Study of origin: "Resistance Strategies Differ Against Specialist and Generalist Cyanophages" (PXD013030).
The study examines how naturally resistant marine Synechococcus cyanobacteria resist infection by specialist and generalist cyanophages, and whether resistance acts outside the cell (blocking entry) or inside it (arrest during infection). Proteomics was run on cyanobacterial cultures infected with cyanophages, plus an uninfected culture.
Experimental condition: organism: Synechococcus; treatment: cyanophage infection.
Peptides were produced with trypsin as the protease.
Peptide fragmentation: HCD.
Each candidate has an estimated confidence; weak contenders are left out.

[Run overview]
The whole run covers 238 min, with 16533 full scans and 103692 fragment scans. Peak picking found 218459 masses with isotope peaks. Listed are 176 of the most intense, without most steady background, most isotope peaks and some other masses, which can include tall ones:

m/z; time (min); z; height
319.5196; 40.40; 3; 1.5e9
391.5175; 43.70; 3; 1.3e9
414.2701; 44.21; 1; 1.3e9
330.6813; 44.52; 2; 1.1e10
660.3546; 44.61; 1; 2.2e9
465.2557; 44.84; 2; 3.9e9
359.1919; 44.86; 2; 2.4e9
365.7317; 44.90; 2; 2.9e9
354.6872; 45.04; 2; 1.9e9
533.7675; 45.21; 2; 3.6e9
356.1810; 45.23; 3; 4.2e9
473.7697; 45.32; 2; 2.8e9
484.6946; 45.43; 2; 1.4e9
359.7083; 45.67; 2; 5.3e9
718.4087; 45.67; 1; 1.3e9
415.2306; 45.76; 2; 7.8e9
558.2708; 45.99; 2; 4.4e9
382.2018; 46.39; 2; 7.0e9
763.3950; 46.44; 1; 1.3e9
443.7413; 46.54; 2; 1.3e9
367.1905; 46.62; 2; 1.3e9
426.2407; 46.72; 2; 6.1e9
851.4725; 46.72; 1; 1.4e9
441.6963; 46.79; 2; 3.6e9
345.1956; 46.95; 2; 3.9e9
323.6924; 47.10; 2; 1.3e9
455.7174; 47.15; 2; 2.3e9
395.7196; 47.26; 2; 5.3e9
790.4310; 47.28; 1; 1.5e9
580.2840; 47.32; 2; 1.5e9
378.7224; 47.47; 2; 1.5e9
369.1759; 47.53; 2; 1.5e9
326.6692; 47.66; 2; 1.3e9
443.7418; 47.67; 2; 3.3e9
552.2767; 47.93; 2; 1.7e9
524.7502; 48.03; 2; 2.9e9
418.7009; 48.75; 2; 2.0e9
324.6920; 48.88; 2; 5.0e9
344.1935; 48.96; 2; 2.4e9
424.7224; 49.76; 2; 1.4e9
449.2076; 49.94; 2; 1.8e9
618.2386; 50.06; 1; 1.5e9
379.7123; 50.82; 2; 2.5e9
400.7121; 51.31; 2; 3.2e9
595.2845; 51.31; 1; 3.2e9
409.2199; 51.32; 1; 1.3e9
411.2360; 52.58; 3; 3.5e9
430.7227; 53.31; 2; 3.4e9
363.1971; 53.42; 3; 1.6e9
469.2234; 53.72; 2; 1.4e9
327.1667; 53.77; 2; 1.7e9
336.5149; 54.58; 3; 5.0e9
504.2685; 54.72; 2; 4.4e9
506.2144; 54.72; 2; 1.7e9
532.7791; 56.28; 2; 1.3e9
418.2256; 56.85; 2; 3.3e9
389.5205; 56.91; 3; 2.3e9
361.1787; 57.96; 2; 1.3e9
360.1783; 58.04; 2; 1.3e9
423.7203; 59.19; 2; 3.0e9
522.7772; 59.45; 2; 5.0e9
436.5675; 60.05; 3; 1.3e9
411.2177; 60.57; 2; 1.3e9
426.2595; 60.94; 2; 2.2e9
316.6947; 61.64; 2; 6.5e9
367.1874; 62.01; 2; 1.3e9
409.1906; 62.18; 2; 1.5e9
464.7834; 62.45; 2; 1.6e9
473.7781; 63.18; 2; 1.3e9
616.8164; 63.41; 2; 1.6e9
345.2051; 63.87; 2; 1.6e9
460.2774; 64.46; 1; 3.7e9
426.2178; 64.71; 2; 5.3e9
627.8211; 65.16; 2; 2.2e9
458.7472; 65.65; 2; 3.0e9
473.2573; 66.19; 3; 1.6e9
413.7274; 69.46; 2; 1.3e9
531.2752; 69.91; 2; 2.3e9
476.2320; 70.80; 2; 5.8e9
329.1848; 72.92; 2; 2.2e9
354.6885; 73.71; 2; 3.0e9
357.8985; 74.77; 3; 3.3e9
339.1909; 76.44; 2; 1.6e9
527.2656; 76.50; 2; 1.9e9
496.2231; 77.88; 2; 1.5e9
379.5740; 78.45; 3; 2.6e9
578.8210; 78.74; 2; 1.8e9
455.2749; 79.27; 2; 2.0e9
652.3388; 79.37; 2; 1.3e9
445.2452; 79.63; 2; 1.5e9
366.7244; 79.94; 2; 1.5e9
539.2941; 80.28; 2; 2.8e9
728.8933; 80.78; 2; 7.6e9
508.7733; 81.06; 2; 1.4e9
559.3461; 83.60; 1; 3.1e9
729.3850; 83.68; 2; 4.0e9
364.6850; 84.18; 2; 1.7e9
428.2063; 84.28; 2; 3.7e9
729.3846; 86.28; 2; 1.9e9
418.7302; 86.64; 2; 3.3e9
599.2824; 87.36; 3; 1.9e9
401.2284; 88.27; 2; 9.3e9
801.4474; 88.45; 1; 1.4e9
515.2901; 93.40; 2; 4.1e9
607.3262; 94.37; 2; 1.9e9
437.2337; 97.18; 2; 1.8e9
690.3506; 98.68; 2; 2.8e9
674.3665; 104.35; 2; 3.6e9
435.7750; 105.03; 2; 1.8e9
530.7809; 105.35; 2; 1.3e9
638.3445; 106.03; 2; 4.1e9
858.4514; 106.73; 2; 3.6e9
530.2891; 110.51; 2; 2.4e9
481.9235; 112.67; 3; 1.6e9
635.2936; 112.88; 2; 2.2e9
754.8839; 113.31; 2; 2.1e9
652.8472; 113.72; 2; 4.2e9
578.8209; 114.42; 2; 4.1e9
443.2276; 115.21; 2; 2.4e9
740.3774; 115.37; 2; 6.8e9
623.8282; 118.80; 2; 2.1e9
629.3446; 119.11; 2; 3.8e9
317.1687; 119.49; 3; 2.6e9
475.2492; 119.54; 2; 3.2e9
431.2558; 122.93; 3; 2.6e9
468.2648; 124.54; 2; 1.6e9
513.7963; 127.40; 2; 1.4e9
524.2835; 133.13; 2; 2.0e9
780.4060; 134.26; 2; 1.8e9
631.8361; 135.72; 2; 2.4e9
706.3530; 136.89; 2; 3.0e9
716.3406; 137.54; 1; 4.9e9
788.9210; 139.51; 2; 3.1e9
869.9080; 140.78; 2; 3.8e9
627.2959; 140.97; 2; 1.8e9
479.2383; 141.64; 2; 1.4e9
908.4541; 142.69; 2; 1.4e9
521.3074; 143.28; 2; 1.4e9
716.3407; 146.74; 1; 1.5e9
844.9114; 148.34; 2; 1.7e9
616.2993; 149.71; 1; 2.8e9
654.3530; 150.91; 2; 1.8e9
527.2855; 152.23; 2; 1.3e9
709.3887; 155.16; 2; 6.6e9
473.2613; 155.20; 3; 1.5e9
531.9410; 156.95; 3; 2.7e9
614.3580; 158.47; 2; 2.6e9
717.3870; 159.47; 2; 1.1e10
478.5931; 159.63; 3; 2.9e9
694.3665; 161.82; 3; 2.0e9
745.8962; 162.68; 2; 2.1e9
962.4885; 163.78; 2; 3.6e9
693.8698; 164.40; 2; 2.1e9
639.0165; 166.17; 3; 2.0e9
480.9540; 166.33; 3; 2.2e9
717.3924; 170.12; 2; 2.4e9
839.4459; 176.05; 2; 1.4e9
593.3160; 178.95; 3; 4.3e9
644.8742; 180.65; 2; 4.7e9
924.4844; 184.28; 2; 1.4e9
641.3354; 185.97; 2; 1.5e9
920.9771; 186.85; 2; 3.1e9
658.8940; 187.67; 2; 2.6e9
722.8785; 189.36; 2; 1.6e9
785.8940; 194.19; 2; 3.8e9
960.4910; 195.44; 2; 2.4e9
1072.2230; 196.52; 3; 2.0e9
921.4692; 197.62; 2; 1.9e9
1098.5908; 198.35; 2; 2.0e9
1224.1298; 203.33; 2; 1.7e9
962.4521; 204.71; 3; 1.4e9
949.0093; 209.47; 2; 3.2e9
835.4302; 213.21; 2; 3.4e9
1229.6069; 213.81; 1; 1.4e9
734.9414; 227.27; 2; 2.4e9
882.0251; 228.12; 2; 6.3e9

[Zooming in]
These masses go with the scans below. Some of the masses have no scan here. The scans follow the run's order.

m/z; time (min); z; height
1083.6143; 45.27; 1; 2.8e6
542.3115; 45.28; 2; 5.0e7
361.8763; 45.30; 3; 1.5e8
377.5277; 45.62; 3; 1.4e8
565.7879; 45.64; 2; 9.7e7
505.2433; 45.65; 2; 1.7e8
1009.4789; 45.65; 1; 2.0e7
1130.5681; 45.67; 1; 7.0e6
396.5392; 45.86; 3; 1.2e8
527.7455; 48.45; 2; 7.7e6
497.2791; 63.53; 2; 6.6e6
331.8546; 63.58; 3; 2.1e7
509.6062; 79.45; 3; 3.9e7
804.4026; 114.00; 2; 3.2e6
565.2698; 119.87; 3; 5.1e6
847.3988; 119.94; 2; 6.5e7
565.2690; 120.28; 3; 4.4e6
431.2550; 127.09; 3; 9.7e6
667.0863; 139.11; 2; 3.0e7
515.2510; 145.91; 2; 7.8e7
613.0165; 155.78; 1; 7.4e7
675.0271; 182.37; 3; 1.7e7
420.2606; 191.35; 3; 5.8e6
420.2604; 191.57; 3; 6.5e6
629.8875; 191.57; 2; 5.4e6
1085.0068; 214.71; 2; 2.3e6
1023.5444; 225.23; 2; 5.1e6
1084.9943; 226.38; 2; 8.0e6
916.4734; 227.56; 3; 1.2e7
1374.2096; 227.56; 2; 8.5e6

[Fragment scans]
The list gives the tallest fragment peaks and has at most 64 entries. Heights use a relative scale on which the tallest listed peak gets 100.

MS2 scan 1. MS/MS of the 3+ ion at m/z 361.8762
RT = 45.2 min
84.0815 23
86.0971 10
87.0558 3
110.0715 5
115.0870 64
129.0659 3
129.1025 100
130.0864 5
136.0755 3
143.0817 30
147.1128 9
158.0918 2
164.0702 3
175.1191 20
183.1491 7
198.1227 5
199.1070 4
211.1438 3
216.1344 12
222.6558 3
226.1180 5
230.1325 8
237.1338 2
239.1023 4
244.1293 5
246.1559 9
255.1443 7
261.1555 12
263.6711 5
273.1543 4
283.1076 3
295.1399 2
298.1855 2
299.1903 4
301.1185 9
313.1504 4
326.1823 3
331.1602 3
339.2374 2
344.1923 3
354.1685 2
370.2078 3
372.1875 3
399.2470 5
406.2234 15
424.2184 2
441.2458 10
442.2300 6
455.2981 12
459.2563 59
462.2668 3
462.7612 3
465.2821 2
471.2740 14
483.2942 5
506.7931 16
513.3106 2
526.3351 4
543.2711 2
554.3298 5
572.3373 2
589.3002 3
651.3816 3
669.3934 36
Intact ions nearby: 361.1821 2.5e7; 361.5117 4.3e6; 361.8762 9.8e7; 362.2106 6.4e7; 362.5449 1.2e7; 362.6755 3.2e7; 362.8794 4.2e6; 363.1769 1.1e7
Annotation: y1 +K = 147.1128 | y2 +N = 261.1555 | y4 +PT = 459.2563 | y4^2 = 230.1325 | y5 +I = 572.3373 | y6 +P = 669.3934 | y7^2 +K = 399.2470 | y9^2 +GS = 471.2740 | y10^2 +A = 506.7931 | b2 +AA = 143.0817 | y1-H2O = 129.1025 | y1-NH3 = 130.0864 | y2-NH3 = 244.1293 | y3-H2O = 344.1923 | y4-H2O = 441.2458 | y4-NH3 = 442.2300 | y5-H2O = 554.3298 | y6-H2O = 651.3816 | y9-H2O^2 = 462.2668 | y9-NH3^2 = 462.7612 | a2 = 115.0870 | int(AG) = 129.0659 | int(PI-CO) = 183.1491 | int(SK-H2O) = 198.1227 | int(PT) = 199.1070 | int(PI) = 211.1438 | int(SK) = 216.1344 | int(GSK-H2O) = 255.1443 | int(GSK) = 273.1543 | int(PTN-H2O) = 295.1399 | int(PTN) = 313.1504 | int(KPI) = 339.2374 | int(GSKP) = 370.2078 | imm. K-NH3 = 84.0815 | imm. L/I = 86.0971 | imm. N = 87.0558
Interpretation: AAGSKPIPTNK
Match probability: 99%
Alternatives: none close

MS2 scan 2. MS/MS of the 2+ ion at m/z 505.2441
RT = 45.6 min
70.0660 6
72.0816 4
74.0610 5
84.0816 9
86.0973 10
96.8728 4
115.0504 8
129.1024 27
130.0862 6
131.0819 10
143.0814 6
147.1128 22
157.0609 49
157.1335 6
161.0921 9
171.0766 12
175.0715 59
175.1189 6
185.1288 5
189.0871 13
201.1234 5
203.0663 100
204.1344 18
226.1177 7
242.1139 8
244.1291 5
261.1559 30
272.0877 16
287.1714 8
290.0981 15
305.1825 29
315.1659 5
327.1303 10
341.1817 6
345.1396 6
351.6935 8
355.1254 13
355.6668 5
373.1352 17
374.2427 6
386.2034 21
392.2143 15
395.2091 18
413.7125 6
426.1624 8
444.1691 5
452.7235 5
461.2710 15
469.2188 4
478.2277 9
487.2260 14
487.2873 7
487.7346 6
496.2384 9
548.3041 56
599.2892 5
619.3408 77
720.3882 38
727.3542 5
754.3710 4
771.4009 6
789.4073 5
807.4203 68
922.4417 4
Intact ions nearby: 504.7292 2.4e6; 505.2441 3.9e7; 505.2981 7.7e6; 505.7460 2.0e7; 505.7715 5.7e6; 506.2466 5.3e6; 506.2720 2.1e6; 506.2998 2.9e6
Annotation: y1 +K = 147.1128 | y2 +N = 261.1559 | y3 +I = 374.2427 | y4 +S = 461.2710 | y5 +S = 548.3041 | y6 +A = 619.3408 | y7 +T = 720.3882 | y8 +S = 807.4203 | y9 +D = 922.4417 | b2 +SD = 203.0663 | b3 +S = 290.0981 | y1-H2O = 129.1024 | y1-NH3 = 130.0862 | y2-NH3 = 244.1291 | y7-H2O^2 = 351.6935 | y8-H2O = 789.4073 | y8-H2O^2 = 395.2091 | y9-H2O^2 = 452.7235 | b3-H2O = 272.0877 | b4-H2O = 373.1352 | b5-H2O = 444.1691 | a2 = 175.0715 | p-H2O^2 = 496.2384 | int(ST-CO) = 161.0921 | int(ST-H2O) = 171.0766 | int(ST) = 189.0871 | int(SI) = 201.1234 | int(SIN) = 315.1659 | imm. T = 74.0610 | imm. K-NH3 = 84.0816 | imm. L/I = 86.0973
Interpretation: SDSTASSINK
Match probability: 99%
Alternatives: none close

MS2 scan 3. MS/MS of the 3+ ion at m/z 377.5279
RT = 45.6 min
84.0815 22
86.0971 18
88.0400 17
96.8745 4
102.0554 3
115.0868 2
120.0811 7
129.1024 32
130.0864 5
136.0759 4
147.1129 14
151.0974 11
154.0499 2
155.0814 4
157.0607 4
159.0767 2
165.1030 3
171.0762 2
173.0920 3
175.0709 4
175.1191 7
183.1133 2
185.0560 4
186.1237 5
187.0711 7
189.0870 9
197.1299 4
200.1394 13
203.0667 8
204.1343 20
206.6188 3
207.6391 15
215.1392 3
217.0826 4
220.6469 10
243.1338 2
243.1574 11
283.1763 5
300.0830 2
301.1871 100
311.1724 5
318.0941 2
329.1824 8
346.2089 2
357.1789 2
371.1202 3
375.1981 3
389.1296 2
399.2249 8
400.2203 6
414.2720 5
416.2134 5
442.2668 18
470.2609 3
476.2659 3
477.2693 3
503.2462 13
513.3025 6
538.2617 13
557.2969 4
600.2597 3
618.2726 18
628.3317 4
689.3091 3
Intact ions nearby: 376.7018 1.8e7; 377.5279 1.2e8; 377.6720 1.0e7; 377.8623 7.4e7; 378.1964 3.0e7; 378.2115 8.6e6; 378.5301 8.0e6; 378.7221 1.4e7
Annotation: y1 +K = 147.1129 | y2 +G = 204.1343 | y3 +P = 301.1871 | y3^2 = 151.0974 | y4 +D = 416.2134 | y5 +S = 503.2462 | y6 +D = 618.2726 | y7 +A = 689.3091 | b2 +AK = 200.1394 | b3 +E = 329.1824 | b4 +I = 442.2668 | b5 +A = 513.3025 | b6 +D = 628.3317 | y1-H2O = 129.1024 | y1-NH3 = 130.0864 | y2-H2O = 186.1237 | y3-H2O = 283.1763 | y6-H2O = 600.2597 | b2-NH3 = 183.1133 | b3-H2O = 311.1724 | a4 = 414.2720 | int(PG) = 155.0814 | int(AD-CO) = 159.0767 | int(DS-CO) = 175.0709 | int(DS-H2O) = 185.0560 | int(AD) = 187.0711 | int(DS) = 203.0667 | int(EI-CO) = 215.1392 | int(EI) = 243.1338 | int(DSD-H2O) = 300.0830 | int(DSD) = 318.0941 | int(ADSD) = 389.1296 | imm. K-NH3 = 84.0815 | imm. L/I = 86.0971 | imm. D = 88.0400 | imm. E = 102.0554
Interpretation: AKEIADSDPGK
Match probability: 99%
Alternatives: none close

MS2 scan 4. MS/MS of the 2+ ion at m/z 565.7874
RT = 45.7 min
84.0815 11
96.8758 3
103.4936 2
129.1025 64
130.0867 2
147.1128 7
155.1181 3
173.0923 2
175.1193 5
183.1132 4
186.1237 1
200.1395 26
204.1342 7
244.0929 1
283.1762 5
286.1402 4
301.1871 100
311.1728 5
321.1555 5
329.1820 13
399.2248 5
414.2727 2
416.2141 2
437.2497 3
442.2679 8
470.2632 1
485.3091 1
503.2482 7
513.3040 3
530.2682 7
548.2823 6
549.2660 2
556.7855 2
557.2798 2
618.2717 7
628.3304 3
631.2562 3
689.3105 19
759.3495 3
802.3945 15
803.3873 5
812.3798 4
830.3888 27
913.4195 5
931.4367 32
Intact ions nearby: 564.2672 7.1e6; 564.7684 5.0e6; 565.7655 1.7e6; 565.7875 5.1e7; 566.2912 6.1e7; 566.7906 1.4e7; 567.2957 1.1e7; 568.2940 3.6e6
Same neutral mass as scan 3, in a different charge state and at about the same time. The peaks in common include scan 3's b6, y1, y2, y3, y4, y5, y6 and y7.
Annotation: y1 +K = 147.1128 | y2 +G = 204.1342 | y3 +P = 301.1871 | y4 +D = 416.2141 | y5 +S = 503.2482 | y6 +D = 618.2717 | y7 +A = 689.3105 | y8 +I = 802.3945 | y9 +E = 931.4367 | y10^2 +K = 530.2682 | b2 +AK = 200.1395 | b3 +E = 329.1820 | b4 +I = 442.2679 | b5 +A = 513.3040 | b6 +D = 628.3304 | b8 +SD = 830.3888 | y1-H2O = 129.1025 | y1-NH3 = 130.0867 | y2-H2O = 186.1237 | y3-H2O = 283.1762 | y9-H2O = 913.4195 | b2-NH3 = 183.1132 | b3-H2O = 311.1728 | b8-H2O = 812.3798 | a4 = 414.2727 | a5 = 485.3091 | p-H2O^2 = 556.7855 | p-NH3^2 = 557.2798 | imm. K-NH3 = 84.0815
Interpretation: AKEIADSDPGK
Match probability: 99%
Alternatives: none close

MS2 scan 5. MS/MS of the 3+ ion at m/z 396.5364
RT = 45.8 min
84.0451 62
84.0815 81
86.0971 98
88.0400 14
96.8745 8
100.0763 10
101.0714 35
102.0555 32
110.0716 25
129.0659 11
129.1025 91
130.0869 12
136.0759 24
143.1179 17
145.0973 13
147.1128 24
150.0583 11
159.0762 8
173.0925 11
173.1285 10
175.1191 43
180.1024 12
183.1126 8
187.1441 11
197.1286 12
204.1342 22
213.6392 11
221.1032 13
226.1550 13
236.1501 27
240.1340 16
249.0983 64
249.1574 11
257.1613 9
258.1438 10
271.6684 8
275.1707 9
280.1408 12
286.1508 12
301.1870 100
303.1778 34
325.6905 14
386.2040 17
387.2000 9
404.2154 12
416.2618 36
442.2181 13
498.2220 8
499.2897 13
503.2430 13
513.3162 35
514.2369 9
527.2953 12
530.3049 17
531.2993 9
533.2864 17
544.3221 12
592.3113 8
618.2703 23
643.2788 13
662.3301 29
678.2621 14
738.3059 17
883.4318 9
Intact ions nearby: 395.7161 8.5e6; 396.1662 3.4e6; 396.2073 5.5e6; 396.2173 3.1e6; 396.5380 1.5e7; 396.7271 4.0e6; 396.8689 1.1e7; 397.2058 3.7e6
Compared with scan 3, this peptide measures about 57.03 Da heavier. The peaks in common include that scan's y1, y2, y3, y5 and y6. Shifted by that mass: that scan's b2 to 257.1613, b3 to 386.2040, b4 to 499.2897.
Annotation: y1 +K = 147.1128 | y2 +G = 204.1342 | y3 +P = 301.1870 | y5 +SD = 503.2430 | y6 +D = 618.2703 | b1 +(cam)-A = 129.0659 | b2 +K = 257.1613 | b3 +E = 386.2040 | b4 +I = 499.2897 | y1-H2O = 129.1025 | y1-NH3 = 130.0869 | b2-NH3 = 240.1340 | a1 = 101.0714 | imm. E-H2O = 84.0451 | imm. K-NH3 = 84.0815 | imm. L/I = 86.0971 | imm. D = 88.0400 | imm. E = 102.0555
Interpretation: (cam)-AKEIADSDPGK
Match probability: 70%
Alternatives: AK(cam)EIADSDPGK - 15%
Too few site-determining ions to place the modification firmly.

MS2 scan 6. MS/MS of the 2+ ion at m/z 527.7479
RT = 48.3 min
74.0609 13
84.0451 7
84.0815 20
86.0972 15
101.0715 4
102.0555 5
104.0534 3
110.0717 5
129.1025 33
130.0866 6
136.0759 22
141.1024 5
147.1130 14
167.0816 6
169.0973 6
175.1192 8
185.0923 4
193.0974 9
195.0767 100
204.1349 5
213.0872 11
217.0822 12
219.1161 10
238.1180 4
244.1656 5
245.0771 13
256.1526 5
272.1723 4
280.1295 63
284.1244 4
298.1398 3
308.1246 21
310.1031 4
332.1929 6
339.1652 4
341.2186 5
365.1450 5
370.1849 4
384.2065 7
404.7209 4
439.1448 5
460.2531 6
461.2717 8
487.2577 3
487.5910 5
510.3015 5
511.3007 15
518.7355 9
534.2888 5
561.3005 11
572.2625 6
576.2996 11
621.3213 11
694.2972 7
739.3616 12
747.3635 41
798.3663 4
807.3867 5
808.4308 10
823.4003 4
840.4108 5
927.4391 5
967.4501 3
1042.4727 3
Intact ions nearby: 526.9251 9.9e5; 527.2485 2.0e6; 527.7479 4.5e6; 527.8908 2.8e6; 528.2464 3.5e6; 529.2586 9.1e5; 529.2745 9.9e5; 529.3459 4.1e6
Annotation: y1 +K = 147.1130 | y8 = 807.3867 | y1-H2O = 129.1025 | y1-NH3 = 130.0866 | b3-CH4SO = 298.1398 | a2 = 219.1161 | p-NH3^2 = 518.7355 | imm. K-NH3 = 84.0815 | imm. M = 104.0534
Interpretation: M(ox)VDVSASNSK at M+1
Match probability: 30%
Alternatives: none close

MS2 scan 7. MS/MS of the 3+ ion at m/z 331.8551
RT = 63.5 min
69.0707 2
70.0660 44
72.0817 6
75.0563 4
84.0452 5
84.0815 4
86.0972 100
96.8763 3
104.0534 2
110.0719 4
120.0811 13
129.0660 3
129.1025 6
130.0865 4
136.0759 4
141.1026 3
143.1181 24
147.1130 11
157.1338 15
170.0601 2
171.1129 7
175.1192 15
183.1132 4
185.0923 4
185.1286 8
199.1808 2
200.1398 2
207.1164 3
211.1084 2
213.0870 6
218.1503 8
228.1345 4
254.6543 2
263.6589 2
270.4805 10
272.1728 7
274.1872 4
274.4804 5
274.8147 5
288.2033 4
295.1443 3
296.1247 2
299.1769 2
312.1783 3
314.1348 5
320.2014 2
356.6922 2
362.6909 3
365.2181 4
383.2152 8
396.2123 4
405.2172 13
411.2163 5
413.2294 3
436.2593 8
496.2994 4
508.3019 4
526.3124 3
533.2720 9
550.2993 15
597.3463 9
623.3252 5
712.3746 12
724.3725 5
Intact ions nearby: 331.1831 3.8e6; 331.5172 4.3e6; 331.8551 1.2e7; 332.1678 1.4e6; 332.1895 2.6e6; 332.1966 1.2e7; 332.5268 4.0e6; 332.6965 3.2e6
Annotation: y1 +R = 175.1192 | y2 +H = 312.1783 | y3 +A = 383.2152 | y4 +L = 496.2994 | y5 +T = 597.3463 | y5^2 = 299.1769 | y6 +D = 712.3746 | y6^2 = 356.6922 | y7^2 +P = 405.2172 | y7^3 = 270.4805 | b2 +IA = 185.1286 | y7-H2O^2 = 396.2123 | a2 = 157.1338 | int(PD-CO) = 185.0923 | int(PD) = 213.0870 | int(PDT-H2O) = 296.1247 | int(PDT) = 314.1348 | imm. P = 70.0660 | imm. L/I = 86.0972 | imm. H = 110.0719
Interpretation: IAPDTLAHR
Match probability: 99%
Alternatives: none close

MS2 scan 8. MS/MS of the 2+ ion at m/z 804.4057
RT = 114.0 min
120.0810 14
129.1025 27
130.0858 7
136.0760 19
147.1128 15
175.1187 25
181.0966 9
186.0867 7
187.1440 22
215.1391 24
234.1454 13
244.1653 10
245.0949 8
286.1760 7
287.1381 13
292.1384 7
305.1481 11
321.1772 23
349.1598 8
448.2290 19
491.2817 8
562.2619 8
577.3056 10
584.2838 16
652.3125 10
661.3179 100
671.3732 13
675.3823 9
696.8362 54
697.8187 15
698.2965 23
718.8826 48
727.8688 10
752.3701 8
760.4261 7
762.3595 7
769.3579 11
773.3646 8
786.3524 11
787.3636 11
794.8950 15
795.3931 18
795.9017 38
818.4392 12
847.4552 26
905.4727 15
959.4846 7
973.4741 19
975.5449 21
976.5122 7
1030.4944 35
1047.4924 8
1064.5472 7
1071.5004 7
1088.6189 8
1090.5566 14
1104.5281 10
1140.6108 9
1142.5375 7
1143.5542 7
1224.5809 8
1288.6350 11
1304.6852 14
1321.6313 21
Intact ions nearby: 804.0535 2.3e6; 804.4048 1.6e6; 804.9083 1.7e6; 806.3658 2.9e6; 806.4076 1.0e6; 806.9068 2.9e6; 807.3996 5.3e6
Annotation: y1 +R = 175.1187 | y3 +SW = 448.2290 | y8 = 973.4741 | y9 +G = 1030.4944 | y10^2 +H = 584.2838 | y11 +G = 1224.5809 | y12 +P = 1321.6313 | y12^2 = 661.3179 | y13^2 +A = 696.8362 | b2 +TI = 215.1391 | b3 +A = 286.1760 | b6 +PGH = 577.3056 | y12-H2O^2 = 652.3125 | a2 = 187.1440 | p-H2O^2 = 794.8950 | p-NH3^2 = 795.3931 | int(PGH) = 292.1384 | int(PGHG) = 349.1598 | p-NH3^2 isotope = 795.9017
Interpretation: TIAPGHGPAIEDSWR at M+1
Match probability: 99%
Alternatives: none close

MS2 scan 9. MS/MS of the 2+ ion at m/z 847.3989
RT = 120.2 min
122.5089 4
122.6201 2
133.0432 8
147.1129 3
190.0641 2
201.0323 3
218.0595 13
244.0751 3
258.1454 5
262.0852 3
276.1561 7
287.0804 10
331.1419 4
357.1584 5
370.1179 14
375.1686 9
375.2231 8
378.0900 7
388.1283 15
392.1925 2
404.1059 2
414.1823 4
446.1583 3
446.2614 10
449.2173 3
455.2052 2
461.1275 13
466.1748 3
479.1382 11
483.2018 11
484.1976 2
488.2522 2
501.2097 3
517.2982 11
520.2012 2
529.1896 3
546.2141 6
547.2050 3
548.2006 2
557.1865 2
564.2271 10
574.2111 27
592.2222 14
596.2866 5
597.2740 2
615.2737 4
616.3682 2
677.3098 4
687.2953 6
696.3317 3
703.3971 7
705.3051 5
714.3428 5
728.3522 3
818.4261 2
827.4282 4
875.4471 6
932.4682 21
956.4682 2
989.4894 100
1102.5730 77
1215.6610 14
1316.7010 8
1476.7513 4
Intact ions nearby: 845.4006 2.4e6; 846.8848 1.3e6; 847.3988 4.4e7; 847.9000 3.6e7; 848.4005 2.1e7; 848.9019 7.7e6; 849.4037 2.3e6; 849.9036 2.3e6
Annotation: y1 +K = 147.1129 | y2 +E = 276.1561 | y3 +V = 375.2231 | y4 +A = 446.2614 | y5 +A = 517.2982 | y6 +V = 616.3682 | y7 +S = 703.3971 | y8 +D = 818.4261 | y9 +G = 875.4471 | y10 +G = 932.4682 | y11 +G = 989.4894 | y12 +I = 1102.5730 | y13 +I = 1215.6610 | y14 +T = 1316.7010 | b2 +GC(cam) = 218.0595 | b3 +C(cam) = 378.0900 | b4 +T = 479.1382 | b5 +I = 592.2222 | b6 +I = 705.3051 | y2-H2O = 258.1454 | b4-H2O = 461.1275 | b5-H2O = 574.2111 | b6-H2O = 687.2953 | a2 = 190.0641 | a5 = 564.2271 | a6 = 677.3098 | int(C(cam)T-H2O) = 244.0751 | int(C(cam)T) = 262.0852 | int(C(cam)TI-H2O) = 357.1584 | int(C(cam)TI) = 375.1686 | int(C(cam)TII) = 488.2522 | imm. C(cam) = 133.0432
Interpretation: GC(cam)C(cam)TIIGGGDSVAAVEK
Match probability: 99%
Alternatives: none close

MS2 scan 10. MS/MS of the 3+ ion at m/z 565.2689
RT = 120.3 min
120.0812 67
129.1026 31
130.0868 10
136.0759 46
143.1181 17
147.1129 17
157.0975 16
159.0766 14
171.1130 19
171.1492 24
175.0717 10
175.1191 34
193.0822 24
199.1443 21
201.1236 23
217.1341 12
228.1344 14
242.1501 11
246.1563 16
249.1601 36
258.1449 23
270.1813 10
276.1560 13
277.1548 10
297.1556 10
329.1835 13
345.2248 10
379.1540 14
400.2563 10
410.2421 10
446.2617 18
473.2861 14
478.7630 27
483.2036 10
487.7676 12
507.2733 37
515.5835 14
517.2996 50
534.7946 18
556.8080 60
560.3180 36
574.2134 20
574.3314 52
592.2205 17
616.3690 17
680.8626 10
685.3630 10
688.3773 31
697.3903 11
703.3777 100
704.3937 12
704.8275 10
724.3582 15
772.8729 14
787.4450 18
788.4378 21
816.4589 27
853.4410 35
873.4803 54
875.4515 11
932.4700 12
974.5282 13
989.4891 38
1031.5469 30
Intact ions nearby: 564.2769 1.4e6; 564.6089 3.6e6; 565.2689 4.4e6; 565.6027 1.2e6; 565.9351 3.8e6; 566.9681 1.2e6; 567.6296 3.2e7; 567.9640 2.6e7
The same neutral mass as scan 9, at another charge and at about the same time. Shared peaks include scan 9's y1, y2, y4, y5, y6, y9, y10 and y11.
Annotation: y1 +K = 147.1129 | y2 +E = 276.1560 | y4 +AV = 446.2617 | y5 +A = 517.2996 | y6 +V = 616.3690 | y9 +GDS = 875.4515 | y10 +G = 932.4700 | y11 +G = 989.4891 | b5 = 592.2205 | y1-H2O = 129.1026 | y1-NH3 = 130.0868 | y2-H2O = 258.1449 | b5-H2O = 574.2134
Interpretation: GC(cam)C(cam)TIIGGGDSVAAVEK
Match probability: 99%
Alternatives: none close

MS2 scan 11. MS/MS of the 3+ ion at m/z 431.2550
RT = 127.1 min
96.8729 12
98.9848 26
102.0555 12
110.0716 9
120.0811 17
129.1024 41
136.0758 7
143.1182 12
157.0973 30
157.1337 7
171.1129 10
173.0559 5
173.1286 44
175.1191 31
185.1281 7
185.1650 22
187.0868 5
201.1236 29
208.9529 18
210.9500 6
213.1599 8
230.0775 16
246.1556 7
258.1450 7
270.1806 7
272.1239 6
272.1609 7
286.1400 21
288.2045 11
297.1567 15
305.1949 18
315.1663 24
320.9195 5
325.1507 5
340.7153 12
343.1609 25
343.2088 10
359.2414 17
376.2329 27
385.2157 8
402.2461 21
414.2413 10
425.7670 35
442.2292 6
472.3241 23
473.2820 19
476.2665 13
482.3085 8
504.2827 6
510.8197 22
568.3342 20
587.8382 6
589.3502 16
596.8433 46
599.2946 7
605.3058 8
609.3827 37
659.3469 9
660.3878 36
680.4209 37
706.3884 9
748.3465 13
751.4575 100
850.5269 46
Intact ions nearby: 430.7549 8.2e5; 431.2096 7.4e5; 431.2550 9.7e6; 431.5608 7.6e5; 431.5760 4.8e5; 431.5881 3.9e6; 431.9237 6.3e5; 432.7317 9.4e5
Annotation: none
Interpretation: none found

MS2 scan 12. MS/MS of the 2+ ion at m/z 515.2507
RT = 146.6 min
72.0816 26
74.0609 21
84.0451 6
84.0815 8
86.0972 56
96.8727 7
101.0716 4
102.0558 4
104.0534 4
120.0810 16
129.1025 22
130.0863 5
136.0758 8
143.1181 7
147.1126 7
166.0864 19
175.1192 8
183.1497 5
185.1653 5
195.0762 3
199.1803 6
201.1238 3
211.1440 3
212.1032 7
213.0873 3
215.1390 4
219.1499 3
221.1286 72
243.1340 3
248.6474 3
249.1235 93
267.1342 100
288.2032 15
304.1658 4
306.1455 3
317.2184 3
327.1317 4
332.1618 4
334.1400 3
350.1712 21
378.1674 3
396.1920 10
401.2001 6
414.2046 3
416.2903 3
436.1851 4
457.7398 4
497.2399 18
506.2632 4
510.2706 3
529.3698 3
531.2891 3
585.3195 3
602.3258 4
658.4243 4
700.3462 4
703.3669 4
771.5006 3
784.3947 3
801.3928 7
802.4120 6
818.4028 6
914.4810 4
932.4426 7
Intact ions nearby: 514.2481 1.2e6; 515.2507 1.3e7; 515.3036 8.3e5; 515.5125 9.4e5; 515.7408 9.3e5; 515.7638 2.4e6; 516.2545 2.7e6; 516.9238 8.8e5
Annotation: y1 +R = 175.1192 | y2 +I = 288.2032 | y4 +QD = 531.2891 | y5 +A = 602.3258 | y7 +DT = 818.4028 | y8 +N = 932.4426 | b2 +PN = 212.1032 | b3 +D = 327.1317 | b2-NH3 = 195.0762 | imm. T = 74.0609 | imm. Q-NH3 = 84.0451 | imm. L/I = 86.0972 | imm. Q = 101.0716
Interpretation: PNDTAQDIR
Match probability: 90%
Alternatives: none close

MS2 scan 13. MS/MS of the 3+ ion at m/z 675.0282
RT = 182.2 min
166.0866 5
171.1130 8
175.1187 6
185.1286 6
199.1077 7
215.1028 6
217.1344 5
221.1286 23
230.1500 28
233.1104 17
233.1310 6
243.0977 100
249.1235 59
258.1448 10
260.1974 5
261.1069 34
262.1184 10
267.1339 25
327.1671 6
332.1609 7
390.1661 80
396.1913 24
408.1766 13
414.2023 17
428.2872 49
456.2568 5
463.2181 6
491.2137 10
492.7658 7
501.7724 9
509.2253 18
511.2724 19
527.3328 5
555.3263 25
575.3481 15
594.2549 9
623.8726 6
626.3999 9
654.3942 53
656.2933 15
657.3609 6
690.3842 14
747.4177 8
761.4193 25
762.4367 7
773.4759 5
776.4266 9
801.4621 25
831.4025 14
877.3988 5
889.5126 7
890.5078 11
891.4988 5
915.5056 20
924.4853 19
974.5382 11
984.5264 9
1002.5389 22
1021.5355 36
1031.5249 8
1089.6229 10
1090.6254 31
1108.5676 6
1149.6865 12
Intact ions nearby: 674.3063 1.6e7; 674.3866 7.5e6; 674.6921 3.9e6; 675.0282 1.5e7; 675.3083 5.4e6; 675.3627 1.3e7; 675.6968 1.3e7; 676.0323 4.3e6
Annotation: y2 +LK = 260.1974 | y4 +PA = 428.2872 | y6 +FD = 690.3842 | y7 +A = 761.4193 | y8 +Y = 924.4853 | y9 +P = 1021.5355 | y9^2 = 511.2724 | y10 +S = 1108.5676 | b4 = 456.2568 | b5 +V = 555.3263 | b6 +V = 654.3942 | b7 +F = 801.4621 | b8 +N = 915.5056 | b9 +S = 1002.5389 | b9^2 = 501.7724 | b9-H2O = 984.5264 | b9-H2O^2 = 492.7658 | a5 = 527.3328 | a6 = 626.3999 | a9 = 974.5382 | int(PYA) = 332.1609 | int(PYAFD) = 594.2549
Interpretation: RGEIVVFNSPYAFDPALK
Match probability: 99%
Alternatives: none close

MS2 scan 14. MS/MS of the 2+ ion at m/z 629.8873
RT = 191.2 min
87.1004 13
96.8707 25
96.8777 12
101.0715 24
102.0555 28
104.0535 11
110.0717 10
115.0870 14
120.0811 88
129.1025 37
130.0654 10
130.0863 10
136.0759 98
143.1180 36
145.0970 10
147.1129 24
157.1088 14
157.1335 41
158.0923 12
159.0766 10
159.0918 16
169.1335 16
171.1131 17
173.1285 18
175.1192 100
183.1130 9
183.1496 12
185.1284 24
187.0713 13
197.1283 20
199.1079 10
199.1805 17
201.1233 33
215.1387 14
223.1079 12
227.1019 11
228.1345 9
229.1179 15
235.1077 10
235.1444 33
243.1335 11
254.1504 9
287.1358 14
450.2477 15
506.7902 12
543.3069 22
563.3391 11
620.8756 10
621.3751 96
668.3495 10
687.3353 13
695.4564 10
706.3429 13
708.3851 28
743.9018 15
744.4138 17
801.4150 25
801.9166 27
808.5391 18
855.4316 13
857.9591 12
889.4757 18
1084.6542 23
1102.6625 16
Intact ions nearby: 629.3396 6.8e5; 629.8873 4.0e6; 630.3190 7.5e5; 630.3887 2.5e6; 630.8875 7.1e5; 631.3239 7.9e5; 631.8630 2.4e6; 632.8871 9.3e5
Annotation: y1 +R = 175.1192 | y10 = 1102.6625 | b7 = 695.4564 | b8 +L = 808.5391 | b10 +FE = 1084.6542 | y1-H2O = 157.1088 | y1-NH3 = 158.0923 | y2-NH3 = 287.1358 | p-H2O^2 = 620.8756 | p-NH3^2 = 621.3751 | imm. E = 102.0555 | imm. F = 120.0811
Interpretation: RLGALIALFER
Match probability: 90%
Alternatives: none close

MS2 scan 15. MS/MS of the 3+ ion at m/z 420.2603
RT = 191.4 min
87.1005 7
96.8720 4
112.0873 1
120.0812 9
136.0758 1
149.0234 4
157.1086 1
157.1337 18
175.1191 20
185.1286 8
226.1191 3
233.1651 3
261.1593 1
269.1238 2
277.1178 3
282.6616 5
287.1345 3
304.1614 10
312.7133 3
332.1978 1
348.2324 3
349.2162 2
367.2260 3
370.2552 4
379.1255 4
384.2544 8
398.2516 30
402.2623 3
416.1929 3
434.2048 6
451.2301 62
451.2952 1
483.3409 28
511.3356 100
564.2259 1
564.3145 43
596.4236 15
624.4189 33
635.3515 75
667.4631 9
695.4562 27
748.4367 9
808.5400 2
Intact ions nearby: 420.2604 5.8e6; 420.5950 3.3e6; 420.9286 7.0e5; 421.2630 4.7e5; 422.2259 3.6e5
The same neutral mass as scan 14, in a different charge state and at about the same time. Recurring here: that scan's b7, b8 and y1.
Annotation: y1 +R = 175.1191 | y2 +E = 304.1614 | y3 +F = 451.2301 | y3^2 = 226.1191 | y4 +L = 564.3145 | y4^2 = 282.6616 | y5 +A = 635.3515 | y6 +I = 748.4367 | b4 = 398.2516 | b5 +L = 511.3356 | b6 +I = 624.4189 | b6^2 = 312.7133 | b7 +A = 695.4562 | b7^2 = 348.2324 | b8 +L = 808.5400 | y1-H2O = 157.1086 | y2-NH3 = 287.1345 | y3-NH3 = 434.2048 | a4 = 370.2552 | a5 = 483.3409 | a6 = 596.4236 | a7 = 667.4631 | int(AL-CO) = 157.1337 | int(AL) = 185.1286 | int(LF-CO) = 233.1651 | int(LF) = 261.1593 | int(FE) = 277.1178 | int(ALF) = 332.1978 | imm. R-NH3 = 112.0873 | imm. F = 120.0812
Interpretation: RLGALIALFER
Match probability: 99%
Alternatives: none close

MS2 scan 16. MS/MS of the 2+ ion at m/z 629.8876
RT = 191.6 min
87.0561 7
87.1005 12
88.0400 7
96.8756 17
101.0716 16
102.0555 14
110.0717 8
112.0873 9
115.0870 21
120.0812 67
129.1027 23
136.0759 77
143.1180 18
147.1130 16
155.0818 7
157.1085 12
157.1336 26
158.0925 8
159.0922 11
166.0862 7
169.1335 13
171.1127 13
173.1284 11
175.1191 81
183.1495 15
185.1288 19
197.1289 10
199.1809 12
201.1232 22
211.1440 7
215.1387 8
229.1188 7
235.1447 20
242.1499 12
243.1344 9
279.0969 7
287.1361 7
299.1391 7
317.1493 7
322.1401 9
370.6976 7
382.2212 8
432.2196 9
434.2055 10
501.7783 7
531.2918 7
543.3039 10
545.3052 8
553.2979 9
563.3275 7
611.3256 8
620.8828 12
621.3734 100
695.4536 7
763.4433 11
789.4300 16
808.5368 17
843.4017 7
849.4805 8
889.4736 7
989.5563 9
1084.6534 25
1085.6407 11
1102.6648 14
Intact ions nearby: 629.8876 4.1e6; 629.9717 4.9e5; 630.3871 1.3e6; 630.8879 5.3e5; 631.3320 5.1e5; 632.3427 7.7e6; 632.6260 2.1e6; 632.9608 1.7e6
Same precursor as scan 14 and at about the same time. The peaks in common include that scan's b7, b8, b10, y1 and y10.
Annotation: y1 +R = 175.1191 | y10 = 1102.6648 | b7 = 695.4536 | b8 +L = 808.5368 | b10 +FE = 1084.6534 | y1-H2O = 157.1085 | y1-NH3 = 158.0925 | y2-NH3 = 287.1361 | y3-NH3 = 434.2055 | y10-NH3 = 1085.6407 | p-H2O^2 = 620.8828 | p-NH3^2 = 621.3734 | int(LGA) = 242.1499 | imm. E = 102.0555 | imm. R-NH3 = 112.0873 | imm. F = 120.0812
Interpretation: RLGALIALFER
Match probability: 90%
Alternatives: none close

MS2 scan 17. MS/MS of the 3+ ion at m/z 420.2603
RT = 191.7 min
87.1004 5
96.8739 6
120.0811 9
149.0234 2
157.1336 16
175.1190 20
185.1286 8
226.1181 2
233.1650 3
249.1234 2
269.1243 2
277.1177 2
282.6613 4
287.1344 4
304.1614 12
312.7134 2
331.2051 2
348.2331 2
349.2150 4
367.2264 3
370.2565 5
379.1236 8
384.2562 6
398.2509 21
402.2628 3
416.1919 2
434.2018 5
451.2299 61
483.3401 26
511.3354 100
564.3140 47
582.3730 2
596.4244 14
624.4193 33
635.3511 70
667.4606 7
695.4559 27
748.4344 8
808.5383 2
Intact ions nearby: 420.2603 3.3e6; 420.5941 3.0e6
The same precursor as scan 15 and at about the same time. The peaks in common include scan 15's y1, y2, y3, y3^2, y4, y4^2, y5 and y6.
Annotation: y1 +R = 175.1190 | y2 +E = 304.1614 | y3 +F = 451.2299 | y3^2 = 226.1181 | y4 +L = 564.3140 | y4^2 = 282.6613 | y5 +A = 635.3511 | y6 +I = 748.4344 | b4 = 398.2509 | b5 +L = 511.3354 | b6 +I = 624.4193 | b6^2 = 312.7134 | b7 +A = 695.4559 | b7^2 = 348.2331 | b8 +L = 808.5383 | y2-NH3 = 287.1344 | y3-NH3 = 434.2018 | a4 = 370.2565 | a5 = 483.3401 | a6 = 596.4244 | a7 = 667.4606 | int(AL-CO) = 157.1336 | int(AL) = 185.1286 | int(FE-CO) = 249.1234 | int(FE) = 277.1177 | imm. F = 120.0811
Interpretation: RLGALIALFER
Match probability: 99%
Alternatives: none close

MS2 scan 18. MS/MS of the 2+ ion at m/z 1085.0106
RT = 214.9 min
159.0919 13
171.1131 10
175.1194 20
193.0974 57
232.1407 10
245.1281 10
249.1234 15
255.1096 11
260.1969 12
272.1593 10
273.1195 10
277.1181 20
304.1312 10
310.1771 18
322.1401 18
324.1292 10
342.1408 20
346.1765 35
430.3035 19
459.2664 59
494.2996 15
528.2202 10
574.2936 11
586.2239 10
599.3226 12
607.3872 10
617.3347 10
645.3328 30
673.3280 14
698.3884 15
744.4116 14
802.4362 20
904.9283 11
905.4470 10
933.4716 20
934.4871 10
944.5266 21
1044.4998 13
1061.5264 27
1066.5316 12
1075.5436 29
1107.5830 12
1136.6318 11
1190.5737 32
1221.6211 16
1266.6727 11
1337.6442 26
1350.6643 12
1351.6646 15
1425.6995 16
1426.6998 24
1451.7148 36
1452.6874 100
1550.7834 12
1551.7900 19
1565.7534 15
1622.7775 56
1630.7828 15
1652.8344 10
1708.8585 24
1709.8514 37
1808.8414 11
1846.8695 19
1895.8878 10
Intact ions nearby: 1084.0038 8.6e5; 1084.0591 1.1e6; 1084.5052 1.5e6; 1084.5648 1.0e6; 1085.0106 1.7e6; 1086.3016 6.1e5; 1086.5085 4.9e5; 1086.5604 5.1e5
Annotation: y2 +LK = 260.1969 | y4 +GL = 430.3035 | y7 +EQD = 802.4362 | y8 +M = 933.4716 | y9 +Q = 1061.5264 | y10 +E = 1190.5737 | y11 +F = 1337.6442 | y13 +ID = 1565.7534 | y14 +G = 1622.7775 | y15 +W = 1808.8414 | y15^2 = 904.9283 | y16 +S = 1895.8878 | b3 +NGT = 273.1195 | y9-NH3 = 1044.4998 | b3-H2O = 255.1096 | b4-H2O = 342.1408 | b5-H2O = 528.2202 | b6-NH3 = 586.2239 | a3 = 245.1281 | imm. W = 159.0919
Interpretation: NGTSWGIDFEQMEQDGLLK at M+1
Match probability: 99%
Alternatives: none close

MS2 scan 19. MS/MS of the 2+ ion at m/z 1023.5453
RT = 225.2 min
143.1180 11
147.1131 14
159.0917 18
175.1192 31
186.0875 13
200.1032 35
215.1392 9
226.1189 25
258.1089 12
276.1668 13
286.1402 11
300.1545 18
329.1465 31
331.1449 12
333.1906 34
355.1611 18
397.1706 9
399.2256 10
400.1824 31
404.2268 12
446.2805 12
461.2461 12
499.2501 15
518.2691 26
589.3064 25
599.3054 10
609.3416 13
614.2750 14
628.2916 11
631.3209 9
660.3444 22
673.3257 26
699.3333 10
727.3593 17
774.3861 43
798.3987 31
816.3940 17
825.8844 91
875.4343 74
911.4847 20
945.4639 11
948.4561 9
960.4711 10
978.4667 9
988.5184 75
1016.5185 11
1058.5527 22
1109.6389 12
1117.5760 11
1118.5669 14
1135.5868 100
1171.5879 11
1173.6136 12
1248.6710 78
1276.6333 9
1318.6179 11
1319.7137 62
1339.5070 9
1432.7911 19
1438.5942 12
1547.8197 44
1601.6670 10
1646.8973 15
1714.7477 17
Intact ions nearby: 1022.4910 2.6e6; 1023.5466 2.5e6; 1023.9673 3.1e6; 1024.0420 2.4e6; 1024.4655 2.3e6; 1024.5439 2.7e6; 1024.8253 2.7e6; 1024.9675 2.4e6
Annotation: y1 +R = 175.1192 | y2 +T = 276.1668 | y3 +Q = 404.2268 | y4 +N = 518.2691 | y5 +A = 589.3064 | y6 +A = 660.3444 | y7 +N = 774.3861 | y8 +T = 875.4343 | y9 +L = 988.5184 | y10 +F = 1135.5868 | y11 +L = 1248.6710 | y12 +A = 1319.7137 | y13 +L = 1432.7911 | y14 +D = 1547.8197 | y15 +V = 1646.8973 | b2 +AQ = 200.1032 | b3 +E = 329.1465 | b4 +A = 400.1824 | b5 +V = 499.2501 | b6 +D = 614.2750 | b7 +L = 727.3593 | b8 +A = 798.3987 | b9 +L = 911.4847 | b10 +F = 1058.5527 | y10-H2O = 1117.5760 | y10-NH3 = 1118.5669 | int(NA) = 186.0875 | int(LT) = 215.1392 | int(QE) = 258.1089 | int(AVD) = 286.1402 | int(EAV) = 300.1545 | int(AVDL) = 399.2256
Interpretation: AQEAVDLALFLTNAANQTR
Match probability: 90%
Alternatives: none close

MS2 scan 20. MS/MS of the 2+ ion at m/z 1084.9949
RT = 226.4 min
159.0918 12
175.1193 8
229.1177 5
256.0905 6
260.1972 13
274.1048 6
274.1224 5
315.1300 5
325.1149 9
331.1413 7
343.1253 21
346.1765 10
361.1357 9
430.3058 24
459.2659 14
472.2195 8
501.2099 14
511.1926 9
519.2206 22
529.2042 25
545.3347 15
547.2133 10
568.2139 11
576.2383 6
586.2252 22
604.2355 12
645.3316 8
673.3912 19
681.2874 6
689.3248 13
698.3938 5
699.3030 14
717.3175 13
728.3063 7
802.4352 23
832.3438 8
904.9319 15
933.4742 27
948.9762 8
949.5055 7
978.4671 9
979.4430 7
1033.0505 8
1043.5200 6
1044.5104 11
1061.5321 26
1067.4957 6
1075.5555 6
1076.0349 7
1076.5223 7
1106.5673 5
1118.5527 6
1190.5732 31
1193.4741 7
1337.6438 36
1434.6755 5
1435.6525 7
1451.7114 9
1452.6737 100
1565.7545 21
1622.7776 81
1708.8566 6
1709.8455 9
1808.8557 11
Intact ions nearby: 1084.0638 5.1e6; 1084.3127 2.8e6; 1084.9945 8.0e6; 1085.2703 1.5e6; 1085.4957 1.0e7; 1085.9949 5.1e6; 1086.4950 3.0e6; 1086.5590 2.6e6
Annotation: y2 +LK = 260.1972 | y4 +GL = 430.3058 | y5 +D = 545.3347 | y6 +Q = 673.3912 | y7 +E = 802.4352 | y8 +M = 933.4742 | y9 +Q = 1061.5321 | y10 +E = 1190.5732 | y11 +F = 1337.6438 | y12 +D = 1452.6737 | y13 +I = 1565.7545 | y14 +G = 1622.7776 | y15 +W = 1808.8557 | y15^2 = 904.9319 | b3 +N(deam)GT = 274.1048 | b4 +S = 361.1357 | b5 +W = 547.2133 | b6 +G = 604.2355 | b7 +I = 717.3175 | b8 +D = 832.3438 | y9-H2O = 1043.5200 | y9-NH3 = 1044.5104 | y12-H2O = 1434.6755 | y12-NH3 = 1435.6525 | b3-H2O = 256.0905 | b4-H2O = 343.1253 | b5-H2O = 529.2042 | b6-H2O = 586.2252 | b7-H2O = 699.3030 | a5 = 519.2206 | a6 = 576.2383 | a7 = 689.3248 | int(ID) = 229.1177 | int(SWG) = 331.1413 | int(WGID) = 472.2195 | imm. W = 159.0918
Interpretation: N(deam)GTSWGIDFEQMEQDGLLK
Match probability: 99%
Alternatives: none close

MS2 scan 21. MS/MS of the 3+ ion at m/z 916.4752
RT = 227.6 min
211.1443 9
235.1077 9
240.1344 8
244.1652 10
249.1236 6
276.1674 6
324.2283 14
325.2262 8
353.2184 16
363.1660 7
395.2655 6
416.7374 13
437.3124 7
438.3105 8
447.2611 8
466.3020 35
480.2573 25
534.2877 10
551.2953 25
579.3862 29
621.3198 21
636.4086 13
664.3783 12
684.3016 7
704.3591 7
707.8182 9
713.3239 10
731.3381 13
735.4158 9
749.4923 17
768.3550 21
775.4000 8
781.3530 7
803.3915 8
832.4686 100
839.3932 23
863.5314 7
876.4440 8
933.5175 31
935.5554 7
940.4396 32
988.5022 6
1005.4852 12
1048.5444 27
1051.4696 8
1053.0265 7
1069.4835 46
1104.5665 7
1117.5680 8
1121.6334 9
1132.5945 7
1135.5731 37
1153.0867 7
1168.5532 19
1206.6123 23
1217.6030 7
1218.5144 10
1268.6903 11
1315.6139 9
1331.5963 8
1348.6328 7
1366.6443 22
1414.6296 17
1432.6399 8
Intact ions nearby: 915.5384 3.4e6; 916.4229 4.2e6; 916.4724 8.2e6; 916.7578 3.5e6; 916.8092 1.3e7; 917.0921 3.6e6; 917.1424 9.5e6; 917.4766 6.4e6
Annotation: y2 +TR = 276.1674 | y4 +GF = 480.2573 | y5 +A = 551.2953 | y6 +L = 664.3783 | y7 +A = 735.4158 | y8 +P = 832.4686 | y8^2 = 416.7374 | y9 +T = 933.5175 | y10 +D = 1048.5444 | y11 +S = 1135.5731 | y12 +A = 1206.6123 | y13 +C(cam) = 1366.6443 | b3 +AAP = 240.1344 | b4 +L = 353.2184 | b5 +L = 466.3020 | b6 +I = 579.3862 | b7 +G = 636.4086 | b8 +L = 749.4923 | b10 +GE = 935.5554 | b13 +GEF = 1268.6903 | y11-H2O = 1117.5680 | y13-H2O = 1348.6328 | a4 = 325.2262 | a5 = 438.3105 | int(PL) = 211.1443 | int(FT) = 249.1236 | int(PLL) = 324.2283 | int(APLL) = 395.2655 | int(PLLI) = 437.3124
Interpretation: AAPLLIGLGEGEFLC(cam)ASDTPALAGFTR
Match probability: 99%
Alternatives: none close
Looks chimeric with: AGNFGPSVWDEGLTFVETAM(ox)SSGGSVK, 3+, precursor 916.10. Ions: y6 = 534.2877 | y7 = 621.3198 | y8 = 768.3550 | y9 = 839.3932 | y10 = 940.4396 | y11 = 1069.4835 | y12 = 1168.5532 | y13 = 1315.6139

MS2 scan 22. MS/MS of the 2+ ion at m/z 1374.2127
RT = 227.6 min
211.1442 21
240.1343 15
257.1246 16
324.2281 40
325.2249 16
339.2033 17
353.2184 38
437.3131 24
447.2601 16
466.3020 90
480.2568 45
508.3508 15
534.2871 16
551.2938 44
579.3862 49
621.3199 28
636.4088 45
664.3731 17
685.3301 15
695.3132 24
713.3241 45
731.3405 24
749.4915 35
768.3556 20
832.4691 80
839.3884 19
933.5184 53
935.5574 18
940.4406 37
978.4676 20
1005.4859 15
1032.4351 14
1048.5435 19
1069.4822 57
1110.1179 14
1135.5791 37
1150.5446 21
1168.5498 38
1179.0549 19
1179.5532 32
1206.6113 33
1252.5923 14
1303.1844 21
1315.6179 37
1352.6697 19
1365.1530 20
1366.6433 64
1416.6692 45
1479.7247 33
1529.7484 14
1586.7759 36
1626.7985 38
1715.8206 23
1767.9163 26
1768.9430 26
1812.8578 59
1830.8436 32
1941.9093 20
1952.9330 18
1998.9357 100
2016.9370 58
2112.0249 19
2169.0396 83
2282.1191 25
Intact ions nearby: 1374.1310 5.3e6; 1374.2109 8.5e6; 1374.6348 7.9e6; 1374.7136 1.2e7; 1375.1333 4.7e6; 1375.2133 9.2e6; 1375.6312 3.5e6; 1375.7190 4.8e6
Same neutral mass as scan 21, in a different charge state and at about the same time. Recurring here: that scan's y5, y6, y8, y9, y10, y11, y12 and y13.
Annotation: y4 = 480.2568 | y5 +A = 551.2938 | y6 +L = 664.3731 | y8 +PA = 832.4691 | y9 +T = 933.5184 | y10 +D = 1048.5435 | y11 +S = 1135.5791 | y12 +A = 1206.6113 | y13 +C(cam) = 1366.6433 | y14 +L = 1479.7247 | y15 +F = 1626.7985 | y17 +GE = 1812.8578 | y18 +E = 1941.9093 | y19 +G = 1998.9357 | y20 +L = 2112.0249 | y21 +G = 2169.0396 | y22 +I = 2282.1191 | y25^2 +PLL = 1303.1844 | b3 +AAP = 240.1343 | b4 +L = 353.2184 | b5 +L = 466.3020 | b6 +I = 579.3862 | b7 +G = 636.4088 | b8 +L = 749.4915 | b10 +GE = 935.5574 | a4 = 325.2249 | int(PL) = 211.1442 | int(PLL) = 324.2281 | int(PLLI) = 437.3131
Interpretation: AAPLLIGLGEGEFLC(cam)ASDTPALAGFTR
Match probability: 99%
Alternatives: none close
Looks chimeric with: AGNFGPSVWDEGLTFVETAM(ox)SSGGSVK, 2+, precursor 1373.64. Ions: y5 = 447.2601 | y6 = 534.2871 | y7 = 621.3199 | y8 = 768.3556 | y9 = 839.3884 | y10 = 940.4406 | y11 = 1069.4822 | y12 = 1168.5498 | y13 = 1315.6179 | y14 = 1416.6692 | y15 = 1529.7484 | y16 = 1586.7759 | y17 = 1715.8206 | y18 = 1830.8436 | y19 = 2016.9370

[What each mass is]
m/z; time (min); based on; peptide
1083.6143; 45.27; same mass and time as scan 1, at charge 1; AAGSKPIPTNK
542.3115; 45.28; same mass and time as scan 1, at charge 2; AAGSKPIPTNK
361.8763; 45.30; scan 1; AAGSKPIPTNK
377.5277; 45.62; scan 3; AKEIADSDPGK
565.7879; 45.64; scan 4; AKEIADSDPGK
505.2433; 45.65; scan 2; SDSTASSINK
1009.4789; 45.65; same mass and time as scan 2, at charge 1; SDSTASSINK
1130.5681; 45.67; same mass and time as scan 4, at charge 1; AKEIADSDPGK
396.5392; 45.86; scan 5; (cam)-AKEIADSDPGK (site uncertain)
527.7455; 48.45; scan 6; M(ox)VDVSASNSK at M+1 (only a guess)
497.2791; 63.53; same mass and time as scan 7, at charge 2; IAPDTLAHR
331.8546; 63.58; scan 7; IAPDTLAHR
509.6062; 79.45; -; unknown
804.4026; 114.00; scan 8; TIAPGHGPAIEDSWR at M+1
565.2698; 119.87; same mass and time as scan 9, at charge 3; GC(cam)C(cam)TIIGGGDSVAAVEK
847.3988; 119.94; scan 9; GC(cam)C(cam)TIIGGGDSVAAVEK
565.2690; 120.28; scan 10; GC(cam)C(cam)TIIGGGDSVAAVEK
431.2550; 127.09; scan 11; unknown
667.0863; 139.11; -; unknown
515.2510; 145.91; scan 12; PNDTAQDIR
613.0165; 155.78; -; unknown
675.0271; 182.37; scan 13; RGEIVVFNSPYAFDPALK
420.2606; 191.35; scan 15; RLGALIALFER
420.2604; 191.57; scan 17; RLGALIALFER
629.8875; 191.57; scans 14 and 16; RLGALIALFER
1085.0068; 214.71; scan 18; NGTSWGIDFEQMEQDGLLK at M+1
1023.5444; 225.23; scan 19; AQEAVDLALFLTNAANQTR
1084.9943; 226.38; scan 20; N(deam)GTSWGIDFEQMEQDGLLK
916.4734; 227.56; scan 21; AAPLLIGLGEGEFLC(cam)ASDTPALAGFTR
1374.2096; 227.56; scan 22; AAPLLIGLGEGEFLC(cam)ASDTPALAGFTR